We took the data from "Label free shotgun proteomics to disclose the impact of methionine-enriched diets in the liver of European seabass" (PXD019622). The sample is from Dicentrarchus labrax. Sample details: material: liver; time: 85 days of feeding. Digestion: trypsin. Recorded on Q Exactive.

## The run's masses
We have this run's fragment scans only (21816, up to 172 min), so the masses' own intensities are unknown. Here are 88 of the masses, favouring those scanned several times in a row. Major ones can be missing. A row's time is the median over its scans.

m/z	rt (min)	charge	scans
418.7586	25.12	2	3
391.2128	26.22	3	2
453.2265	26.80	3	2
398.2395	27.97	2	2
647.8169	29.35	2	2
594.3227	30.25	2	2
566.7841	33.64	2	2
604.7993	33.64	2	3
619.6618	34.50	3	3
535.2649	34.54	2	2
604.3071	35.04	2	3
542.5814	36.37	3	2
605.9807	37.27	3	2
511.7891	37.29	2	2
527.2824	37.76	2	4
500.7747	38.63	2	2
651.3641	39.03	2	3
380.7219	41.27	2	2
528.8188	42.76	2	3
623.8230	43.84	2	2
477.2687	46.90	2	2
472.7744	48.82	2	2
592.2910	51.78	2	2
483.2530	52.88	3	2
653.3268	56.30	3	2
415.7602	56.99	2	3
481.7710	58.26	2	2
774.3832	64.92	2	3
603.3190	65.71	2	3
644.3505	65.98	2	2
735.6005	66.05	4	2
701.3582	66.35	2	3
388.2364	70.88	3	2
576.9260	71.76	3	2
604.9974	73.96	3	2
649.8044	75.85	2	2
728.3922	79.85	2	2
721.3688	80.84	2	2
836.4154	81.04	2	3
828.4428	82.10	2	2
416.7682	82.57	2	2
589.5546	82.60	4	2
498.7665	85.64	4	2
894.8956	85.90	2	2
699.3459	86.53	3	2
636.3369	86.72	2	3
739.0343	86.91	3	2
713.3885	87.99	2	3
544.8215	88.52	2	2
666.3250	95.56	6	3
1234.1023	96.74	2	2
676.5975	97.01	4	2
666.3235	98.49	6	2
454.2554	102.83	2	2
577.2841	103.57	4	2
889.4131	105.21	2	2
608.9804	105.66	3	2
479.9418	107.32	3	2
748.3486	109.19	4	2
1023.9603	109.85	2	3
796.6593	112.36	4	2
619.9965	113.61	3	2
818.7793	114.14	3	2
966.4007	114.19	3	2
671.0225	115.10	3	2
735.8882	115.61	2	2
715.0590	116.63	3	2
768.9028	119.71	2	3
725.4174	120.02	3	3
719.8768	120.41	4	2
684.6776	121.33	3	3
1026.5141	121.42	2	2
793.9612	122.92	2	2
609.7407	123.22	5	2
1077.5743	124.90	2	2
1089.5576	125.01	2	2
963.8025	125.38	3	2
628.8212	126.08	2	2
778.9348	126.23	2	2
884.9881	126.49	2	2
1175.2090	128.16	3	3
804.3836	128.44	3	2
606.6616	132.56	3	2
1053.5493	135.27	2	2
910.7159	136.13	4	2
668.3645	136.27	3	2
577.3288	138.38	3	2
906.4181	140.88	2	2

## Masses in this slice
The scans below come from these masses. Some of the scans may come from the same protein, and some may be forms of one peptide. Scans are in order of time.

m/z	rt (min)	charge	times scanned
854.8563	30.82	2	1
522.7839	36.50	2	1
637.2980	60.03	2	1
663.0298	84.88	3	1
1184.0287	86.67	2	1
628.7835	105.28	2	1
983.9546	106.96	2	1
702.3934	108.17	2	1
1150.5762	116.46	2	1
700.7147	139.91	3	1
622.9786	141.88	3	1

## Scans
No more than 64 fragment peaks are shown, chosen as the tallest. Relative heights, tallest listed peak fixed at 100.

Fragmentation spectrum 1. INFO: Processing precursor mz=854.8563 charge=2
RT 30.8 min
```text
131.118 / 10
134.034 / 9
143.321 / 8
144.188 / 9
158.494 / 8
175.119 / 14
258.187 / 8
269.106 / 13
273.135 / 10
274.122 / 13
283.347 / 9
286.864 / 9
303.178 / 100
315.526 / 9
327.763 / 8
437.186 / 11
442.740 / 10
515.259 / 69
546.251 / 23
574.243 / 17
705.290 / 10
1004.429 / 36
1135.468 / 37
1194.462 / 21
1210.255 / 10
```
Candidates:
  IC[Carbamidomethyl]YHMGSETDPDQR, probability 0.99
Source protein: Peroxisomal sarcosine oxidase (pipox, A0A8C4E2U3)
Interpreted peaks: y1 (175.119), internal HM (269.106), b2 (274.122), y2 (303.178), b3 (437.186), y4 (515.259), a4 (546.251), b4 (574.243), b5 (705.290), y9 (1004.429), y10 (1135.468), b10 (1194.462)

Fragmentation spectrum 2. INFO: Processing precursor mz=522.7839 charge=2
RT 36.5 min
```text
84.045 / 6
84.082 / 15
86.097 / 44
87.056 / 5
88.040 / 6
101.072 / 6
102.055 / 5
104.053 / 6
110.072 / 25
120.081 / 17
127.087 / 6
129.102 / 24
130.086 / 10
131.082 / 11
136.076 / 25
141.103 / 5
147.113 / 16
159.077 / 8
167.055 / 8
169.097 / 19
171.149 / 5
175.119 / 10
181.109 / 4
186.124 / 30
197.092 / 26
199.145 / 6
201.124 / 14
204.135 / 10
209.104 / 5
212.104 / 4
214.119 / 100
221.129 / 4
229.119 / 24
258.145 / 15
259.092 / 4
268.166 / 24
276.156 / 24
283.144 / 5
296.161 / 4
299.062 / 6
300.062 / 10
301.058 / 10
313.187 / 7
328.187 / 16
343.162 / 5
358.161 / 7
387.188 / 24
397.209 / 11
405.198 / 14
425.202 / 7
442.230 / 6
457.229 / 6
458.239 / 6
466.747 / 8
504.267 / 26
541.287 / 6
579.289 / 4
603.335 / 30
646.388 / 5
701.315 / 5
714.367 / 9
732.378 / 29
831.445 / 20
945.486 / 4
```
Candidates:
  VNVEVVEEK, probability 0.99
Source protein: Vitamin K-dependent gamma-carboxylase (ggcx, A0A8C4GZB5)
Interpreted peaks: imm E-H2O (84.045), imm K-NH3 (84.082), imm N (87.056), imm E (102.055), y1-H2O (129.102), y1-NH3 (130.086), y1 (147.113), internal VV-CO (171.149), a2 (186.124), b2-NH3 (197.092), internal VV (199.145), internal VE-CO (201.124), b2 (214.119), internal VE (229.119), y2-H2O (258.145), internal EE (259.092), y2 (276.156), b3-NH3 (296.161), b3 (313.187), internal VEV (328.187), internal NVE (343.162), internal VEE (358.161), y3-H2O (387.188), y3 (405.198), b4-NH3 (425.202), b4 (442.230), internal EVVE (457.229), y4 (504.267), y5 (603.335), y6-H2O (714.367), y6 (732.378), y7 (831.445), y8 (945.486)

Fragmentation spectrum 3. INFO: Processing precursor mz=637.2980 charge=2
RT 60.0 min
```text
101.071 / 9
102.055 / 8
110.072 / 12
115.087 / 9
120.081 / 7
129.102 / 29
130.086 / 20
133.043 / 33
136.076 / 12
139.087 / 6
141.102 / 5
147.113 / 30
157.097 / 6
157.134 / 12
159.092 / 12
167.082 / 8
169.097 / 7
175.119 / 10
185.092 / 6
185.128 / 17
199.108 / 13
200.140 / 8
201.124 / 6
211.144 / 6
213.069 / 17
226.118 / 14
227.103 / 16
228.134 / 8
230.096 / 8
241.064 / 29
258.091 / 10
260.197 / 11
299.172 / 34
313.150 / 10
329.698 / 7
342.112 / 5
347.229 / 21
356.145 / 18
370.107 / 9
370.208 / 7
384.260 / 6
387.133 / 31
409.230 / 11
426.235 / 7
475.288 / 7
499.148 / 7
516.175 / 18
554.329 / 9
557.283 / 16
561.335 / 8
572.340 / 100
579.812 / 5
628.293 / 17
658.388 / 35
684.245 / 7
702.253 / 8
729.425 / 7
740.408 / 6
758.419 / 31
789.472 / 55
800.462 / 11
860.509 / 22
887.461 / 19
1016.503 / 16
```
Candidates:
  C[Carbamidomethyl]PEEWPQSLK, probability 0.99
Source protein: 2-hydroxyacyl-CoA lyase 2 (A0A8C4EM05)
Interpreted peaks: imm Q (101.071), imm E (102.055), y1-H2O (129.102), y1-NH3 (130.086), a1 (133.043), y1 (147.113), imm W (159.092), internal PE-CO (199.108), internal SL (201.124), internal PQ (226.118), internal PE (227.103), a2 (230.096), b2 (258.091), y2 (260.197), internal PQS (313.150), y3 (347.229), internal PEE (356.145), b3 (387.133), internal PQSL (426.235), y4 (475.288), b4 (516.175), y5-H2O (554.329), y9 2+ (557.283), y5 (572.340), p-H2O 2+ (628.293), b5-H2O (684.245), b5 (702.253), y6-H2O (740.408), y6 (758.419), y7 (887.461), y8 (1016.503)

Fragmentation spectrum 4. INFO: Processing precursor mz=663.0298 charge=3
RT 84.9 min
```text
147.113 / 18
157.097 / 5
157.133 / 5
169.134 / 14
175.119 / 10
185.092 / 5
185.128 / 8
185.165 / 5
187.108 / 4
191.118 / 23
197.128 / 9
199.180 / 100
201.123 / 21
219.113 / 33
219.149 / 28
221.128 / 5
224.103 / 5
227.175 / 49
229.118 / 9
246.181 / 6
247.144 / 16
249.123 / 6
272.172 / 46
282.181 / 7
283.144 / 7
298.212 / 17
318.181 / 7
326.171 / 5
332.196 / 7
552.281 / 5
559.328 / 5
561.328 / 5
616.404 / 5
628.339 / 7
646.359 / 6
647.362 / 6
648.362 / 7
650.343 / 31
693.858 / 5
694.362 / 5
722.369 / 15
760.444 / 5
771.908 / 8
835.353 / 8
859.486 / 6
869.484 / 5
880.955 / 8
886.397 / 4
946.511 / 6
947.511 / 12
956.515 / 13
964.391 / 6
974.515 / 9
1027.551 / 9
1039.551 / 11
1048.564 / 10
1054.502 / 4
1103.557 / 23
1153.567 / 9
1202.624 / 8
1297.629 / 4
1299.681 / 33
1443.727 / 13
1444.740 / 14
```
Candidates:
  IIAFVGSPVEDNEKELVK, probability 0.99
Source protein: 26S proteasome non-ATPase regulatory subunit 4 (A0A8C4GSL8)
Interpreted peaks: y1 (147.113), internal VG (157.097), internal IA-CO (157.133), internal PV-CO (169.134), internal SP (185.092), internal IA (185.128), internal AF-CO (191.118), internal PV (197.128), a2 (199.180), internal VE-CO (201.123), internal AF (219.113), internal FV-CO (219.149), b2 (227.175), internal VE (229.118), y2 (246.181), internal FV (247.144), b3 (298.212), internal AFV (318.181), internal PVE (326.171), internal IAF (332.196), y9 2+ (552.281), y5 (616.404), y11 2+ (650.343), y12 2+ (693.858), y12 2+ 13C (694.362), y13 2+ (722.369), y14 2+ (771.908), y7 (859.486), y16 2+ (880.955), y8 (974.515), y9 (1103.557), y10 (1202.624), y11 (1299.681), y13 (1443.727), y13 13C (1444.740)

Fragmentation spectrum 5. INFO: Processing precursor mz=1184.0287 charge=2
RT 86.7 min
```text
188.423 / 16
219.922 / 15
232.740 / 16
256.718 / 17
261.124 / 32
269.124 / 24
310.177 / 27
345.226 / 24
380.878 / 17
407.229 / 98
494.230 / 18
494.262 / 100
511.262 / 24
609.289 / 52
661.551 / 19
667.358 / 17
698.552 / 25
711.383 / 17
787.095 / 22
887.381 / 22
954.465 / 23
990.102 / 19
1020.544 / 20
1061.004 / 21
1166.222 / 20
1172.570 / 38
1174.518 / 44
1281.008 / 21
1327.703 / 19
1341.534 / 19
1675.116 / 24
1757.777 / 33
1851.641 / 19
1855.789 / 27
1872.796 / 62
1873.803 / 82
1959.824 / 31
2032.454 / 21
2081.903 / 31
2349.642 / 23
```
Candidates:
  ERPQTVGGEAFFC[Carbamidomethyl]YDDSPYK picked at isotope +1, probability 0.90
Source protein: Hydroxy-delta-5-steroid dehydrogenase, 3 beta- and steroid delta-isomerase (hsd3b7, A0A8C4ES60)
Interpreted peaks: internal PY (261.124), b2-NH3 (269.124), y2 (310.177), y3 (407.229), y4 (494.262), b4 (511.262), y5 (609.289), b6 (711.383), y7 (887.381), b9 (954.465), b11 (1172.570), p-H2O 2+ (1174.518), b15 (1757.777), y16 (1855.789), b16 (1872.796), b16 13C (1873.803), b17 (1959.824)

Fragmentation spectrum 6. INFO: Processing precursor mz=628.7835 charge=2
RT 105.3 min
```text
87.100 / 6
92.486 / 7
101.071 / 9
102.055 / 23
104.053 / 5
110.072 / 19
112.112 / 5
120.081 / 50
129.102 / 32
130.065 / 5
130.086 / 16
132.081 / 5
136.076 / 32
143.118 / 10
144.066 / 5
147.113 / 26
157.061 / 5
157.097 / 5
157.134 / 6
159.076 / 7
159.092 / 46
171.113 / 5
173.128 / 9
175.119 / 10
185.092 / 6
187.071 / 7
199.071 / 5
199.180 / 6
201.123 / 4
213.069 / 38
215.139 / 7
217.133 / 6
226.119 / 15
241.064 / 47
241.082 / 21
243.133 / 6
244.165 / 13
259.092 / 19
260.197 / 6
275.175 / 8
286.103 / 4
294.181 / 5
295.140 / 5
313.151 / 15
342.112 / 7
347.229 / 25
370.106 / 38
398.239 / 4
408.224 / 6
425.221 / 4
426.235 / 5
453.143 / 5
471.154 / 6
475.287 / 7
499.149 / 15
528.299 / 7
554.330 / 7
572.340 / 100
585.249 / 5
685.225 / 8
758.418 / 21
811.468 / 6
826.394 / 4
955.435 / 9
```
Relative to scan 3, this peptide measures about 17.03 Da lighter. The peaks in common include scan 3's y1, y2, y3, y4, y5 and y6. Moved by the same mass: that scan's b2 to 241.064, b3 to 370.106, b4 to 499.149, b5 to 685.225.
Candidates:
  C[Pyro-carbamidomethyl]PEEWPQSLK, probability 0.75
Source protein: 2-hydroxyacyl-CoA lyase 2 (A0A8C4EM05), if the peptide is right
Interpreted peaks: imm Q (101.071), imm E (102.055), y1-H2O (129.102), y1-NH3 (130.086), y1 (147.113), imm W (159.092), internal SL-CO (173.128), internal SL (201.123), a2 (213.069), internal PQ (226.119), b2 (241.064), internal EE-H2O (241.082), internal EE (259.092), y2 (260.197), internal PQS-H2O (295.140), internal PQS (313.151), a3 (342.112), y3 (347.229), b3 (370.106), internal PQSL (426.235), a4 (471.154), y4 (475.287), b4 (499.149), y5-H2O (554.330), y5 (572.340), b5 (685.225), y6 (758.418)

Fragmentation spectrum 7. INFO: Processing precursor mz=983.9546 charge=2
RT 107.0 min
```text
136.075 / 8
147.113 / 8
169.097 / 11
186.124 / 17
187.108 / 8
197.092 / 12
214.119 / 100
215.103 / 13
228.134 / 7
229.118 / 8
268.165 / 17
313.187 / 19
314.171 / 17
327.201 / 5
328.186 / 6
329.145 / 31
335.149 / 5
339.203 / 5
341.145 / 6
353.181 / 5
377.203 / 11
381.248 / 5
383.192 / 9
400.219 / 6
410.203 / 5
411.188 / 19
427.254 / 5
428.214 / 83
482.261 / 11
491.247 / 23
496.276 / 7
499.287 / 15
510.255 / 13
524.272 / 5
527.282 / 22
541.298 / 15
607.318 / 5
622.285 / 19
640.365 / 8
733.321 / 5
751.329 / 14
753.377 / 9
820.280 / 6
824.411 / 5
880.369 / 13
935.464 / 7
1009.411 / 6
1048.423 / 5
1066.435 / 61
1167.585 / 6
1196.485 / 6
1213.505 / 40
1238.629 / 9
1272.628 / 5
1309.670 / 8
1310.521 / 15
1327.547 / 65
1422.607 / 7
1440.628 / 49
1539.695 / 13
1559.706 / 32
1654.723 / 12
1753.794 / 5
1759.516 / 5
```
Candidates:
  VNVDVINFGEEEMNTEK, probability 0.99
Source protein: 26S proteasome non-ATPase regulatory subunit 4 (A0A8C4GSL8)
Interpreted peaks: y1 (147.113), a2 (186.124), internal VD-CO (187.108), b2-NH3 (197.092), b2 (214.119), internal VD (215.103), internal IN (228.134), b3 (313.187), internal VDV (314.171), internal VIN (327.201), internal DVI (328.186), internal NVD (329.145), y3 (377.203), a4 (400.219), b4-H2O (410.203), b4-NH3 (411.188), internal VDVI (427.254), b4 (428.214), y4 (491.247), a5 (499.287), b5-NH3 (510.255), b5 (527.282), y5 (622.285), b6 (640.365), y6-H2O (733.321), y6 (751.329), y7 (880.369), y8 (1009.411), y9-H2O (1048.423), y9 (1066.435), y10-NH3 (1196.485), y10 (1213.505), y11-NH3 (1310.521), y11 (1327.547), y12-H2O (1422.607), y12 (1440.628), y13 (1539.695), y14 (1654.723), y15 (1753.794)

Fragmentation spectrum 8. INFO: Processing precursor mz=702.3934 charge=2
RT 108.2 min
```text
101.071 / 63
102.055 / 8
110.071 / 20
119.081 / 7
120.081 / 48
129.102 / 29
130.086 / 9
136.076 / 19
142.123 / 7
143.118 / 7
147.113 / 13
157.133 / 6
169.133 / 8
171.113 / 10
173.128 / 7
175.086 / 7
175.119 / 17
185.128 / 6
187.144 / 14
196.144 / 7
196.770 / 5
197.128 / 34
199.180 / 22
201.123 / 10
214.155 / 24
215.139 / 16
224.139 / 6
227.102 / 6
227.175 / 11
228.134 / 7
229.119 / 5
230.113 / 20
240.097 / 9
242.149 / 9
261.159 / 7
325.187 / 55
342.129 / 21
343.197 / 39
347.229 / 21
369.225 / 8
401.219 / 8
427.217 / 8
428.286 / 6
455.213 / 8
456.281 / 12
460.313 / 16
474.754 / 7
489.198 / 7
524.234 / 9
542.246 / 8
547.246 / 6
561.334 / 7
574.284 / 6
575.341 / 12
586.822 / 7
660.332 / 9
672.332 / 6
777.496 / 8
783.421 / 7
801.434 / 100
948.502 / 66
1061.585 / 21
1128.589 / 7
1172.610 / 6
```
Candidates:
  LTQIFPEDISLK, probability 0.99
Source protein: Aspartyl/asparaginyl beta-hydroxylase (unm_hu7910, A0A8P4GI56)
Interpreted peaks: imm Q (101.071), imm E (102.055), imm F (120.081), y1-H2O (129.102), y1-NH3 (130.086), y1 (147.113), internal IS-CO (173.128), a2 (187.144), b2-H2O (197.128), internal IS (201.123), internal QI-CO (214.155), b2 (215.139), internal PE (227.102), internal DI (229.119), internal TQ (230.113), internal QI (242.149), internal IF (261.159), b3-H2O (325.187), internal PED (342.129), b3 (343.197), y3 (347.229), y7 2+ (401.219), a4 (428.286), internal PEDI (455.213), b4 (456.281), y4 (460.313), y8 2+ (474.754), internal FPED (489.198), internal PEDIS (542.246), y5 (575.341), y7-H2O (783.421), y7 (801.434), y8 (948.502), y9 (1061.585), y10-NH3 (1172.610)

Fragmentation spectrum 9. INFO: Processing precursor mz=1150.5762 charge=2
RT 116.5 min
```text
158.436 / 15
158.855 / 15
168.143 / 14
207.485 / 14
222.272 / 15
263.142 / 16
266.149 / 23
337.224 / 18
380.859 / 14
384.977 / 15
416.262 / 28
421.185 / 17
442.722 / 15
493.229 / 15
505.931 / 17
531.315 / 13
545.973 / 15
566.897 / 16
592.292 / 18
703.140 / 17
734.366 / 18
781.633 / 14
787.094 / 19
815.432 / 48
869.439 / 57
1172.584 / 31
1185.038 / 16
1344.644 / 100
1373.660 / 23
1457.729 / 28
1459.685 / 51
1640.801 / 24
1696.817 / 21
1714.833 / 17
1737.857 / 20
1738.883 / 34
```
Candidates:
  LAQC[Carbamidomethyl]LQQIGDELDGNVELQR picked at isotope +1, probability 0.90
Source protein: BCL2 associated X, apoptosis regulator a (LOC127355907, A0A8C4H3M6)
Interpreted peaks: y3 (416.262), y7 (815.432), y10 (1172.584), y12 (1344.644), y13 (1457.729), y15-NH3 (1696.817)

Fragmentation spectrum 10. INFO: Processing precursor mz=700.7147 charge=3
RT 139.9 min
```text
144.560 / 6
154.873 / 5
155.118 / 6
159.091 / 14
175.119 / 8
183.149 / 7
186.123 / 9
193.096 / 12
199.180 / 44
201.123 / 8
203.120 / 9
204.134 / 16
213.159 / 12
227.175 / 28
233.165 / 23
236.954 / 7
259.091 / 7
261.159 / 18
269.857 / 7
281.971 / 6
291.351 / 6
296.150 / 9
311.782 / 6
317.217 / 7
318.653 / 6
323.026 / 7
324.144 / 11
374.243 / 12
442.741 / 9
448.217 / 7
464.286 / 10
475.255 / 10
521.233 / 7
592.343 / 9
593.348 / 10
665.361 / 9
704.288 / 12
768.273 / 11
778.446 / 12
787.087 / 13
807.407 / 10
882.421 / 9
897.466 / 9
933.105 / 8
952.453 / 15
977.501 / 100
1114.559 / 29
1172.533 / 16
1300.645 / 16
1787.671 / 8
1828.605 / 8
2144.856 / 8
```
Candidates:
  LIFIVDVWHPELTAYQR, probability 0.90
Source protein: Aspartyl/asparaginyl beta-hydroxylase (unm_hu7910, A0A8P4GI56)
Interpreted peaks: imm W (159.091), y1 (175.119), a2 (199.180), b2 (227.175), b3 (374.243), internal FIVD (475.255), y13 2+ (807.407), y8 (977.501), y9 (1114.559), y10 (1300.645)
Looks chimeric with: VMTENELLGYAC[Carbamidomethyl]EQFLGK/3 at m/z 701.34, with y2 (204.134), y3 (317.217), y4 (464.286), y5 (592.343), b6 (704.288), y8 (952.453), y10 (1172.533)

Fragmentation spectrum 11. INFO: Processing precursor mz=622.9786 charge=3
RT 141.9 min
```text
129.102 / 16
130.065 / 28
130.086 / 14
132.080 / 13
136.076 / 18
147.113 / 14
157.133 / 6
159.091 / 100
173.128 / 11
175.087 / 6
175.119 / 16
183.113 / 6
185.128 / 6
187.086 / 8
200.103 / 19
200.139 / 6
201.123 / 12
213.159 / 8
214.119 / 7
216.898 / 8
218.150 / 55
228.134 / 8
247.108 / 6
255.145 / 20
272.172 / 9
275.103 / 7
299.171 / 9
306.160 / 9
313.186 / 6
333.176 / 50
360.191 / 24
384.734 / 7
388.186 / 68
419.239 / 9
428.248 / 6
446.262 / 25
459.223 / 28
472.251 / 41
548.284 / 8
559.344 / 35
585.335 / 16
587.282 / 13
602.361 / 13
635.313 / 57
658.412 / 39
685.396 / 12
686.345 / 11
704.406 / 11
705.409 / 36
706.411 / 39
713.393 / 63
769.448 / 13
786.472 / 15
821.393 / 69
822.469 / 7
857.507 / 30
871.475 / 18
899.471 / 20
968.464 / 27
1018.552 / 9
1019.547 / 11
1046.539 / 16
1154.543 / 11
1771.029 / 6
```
Candidates:
  RLSDLQWFWSEFPR, probability 0.99
Source protein: Phosphomevalonate kinase (pmvk, A0A8P4K7H6)
Interpreted peaks: imm W (159.091), y1 (175.119), y2-NH3 (255.145), y2 (272.172), y3 (419.239), b4 (472.251), y4 (548.284), b5 (585.335), y5 (635.313), a6 (685.396), b6 (713.393), y6 (821.393), a7 (871.475), b7 (899.471), y7 (968.464), a8 (1018.552), a8 13C (1019.547), b8 (1046.539), y8 (1154.543)

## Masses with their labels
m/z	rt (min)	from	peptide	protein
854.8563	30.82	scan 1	IC[Carbamidomethyl]YHMGSETDPDQR	pipox
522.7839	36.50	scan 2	VNVEVVEEK	ggcx
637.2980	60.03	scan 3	C[Carbamidomethyl]PEEWPQSLK	2-hydroxyacyl-CoA lyase 2 (A0A8C4EM05)
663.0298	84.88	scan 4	IIAFVGSPVEDNEKELVK	26S proteasome non-ATPase regulatory subunit 4 (A0A8C4GSL8)
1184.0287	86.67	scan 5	ERPQTVGGEAFFC[Carbamidomethyl]YDDSPYK picked at isotope +1	hsd3b7
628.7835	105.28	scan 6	C[Pyro-carbamidomethyl]PEEWPQSLK (uncertain)	2-hydroxyacyl-CoA lyase 2 (A0A8C4EM05), if the peptide is right
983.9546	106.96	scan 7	VNVDVINFGEEEMNTEK	26S proteasome non-ATPase regulatory subunit 4 (A0A8C4GSL8)
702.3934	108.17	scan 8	LTQIFPEDISLK	Aspartyl/asparaginyl beta-hydroxylase (A0A8P4GI56)
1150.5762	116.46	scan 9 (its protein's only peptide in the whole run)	LAQC[Carbamidomethyl]LQQIGDELDGNVELQR picked at isotope +1	BCL2 associated X, apoptosis regulator a (A0A8C4H3M6) (rests on one peptide)
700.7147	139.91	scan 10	LIFIVDVWHPELTAYQR	Aspartyl/asparaginyl beta-hydroxylase (A0A8P4GI56)
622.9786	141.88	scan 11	RLSDLQWFWSEFPR	pmvk

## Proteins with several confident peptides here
- Scans 4 and 7: 2 peptides of 26S proteasome non-ATPase regulatory subunit 4 (A0A8C4GSL8). These scans cover residues 102-119 and 129-145 of its 368 residues.
- Scans 8 and 10: 2 peptides of Aspartyl/asparaginyl beta-hydroxylase (unm_hu7910, A0A8P4GI56). These scans cover residues 432-443 and 722-738 of its 744 residues.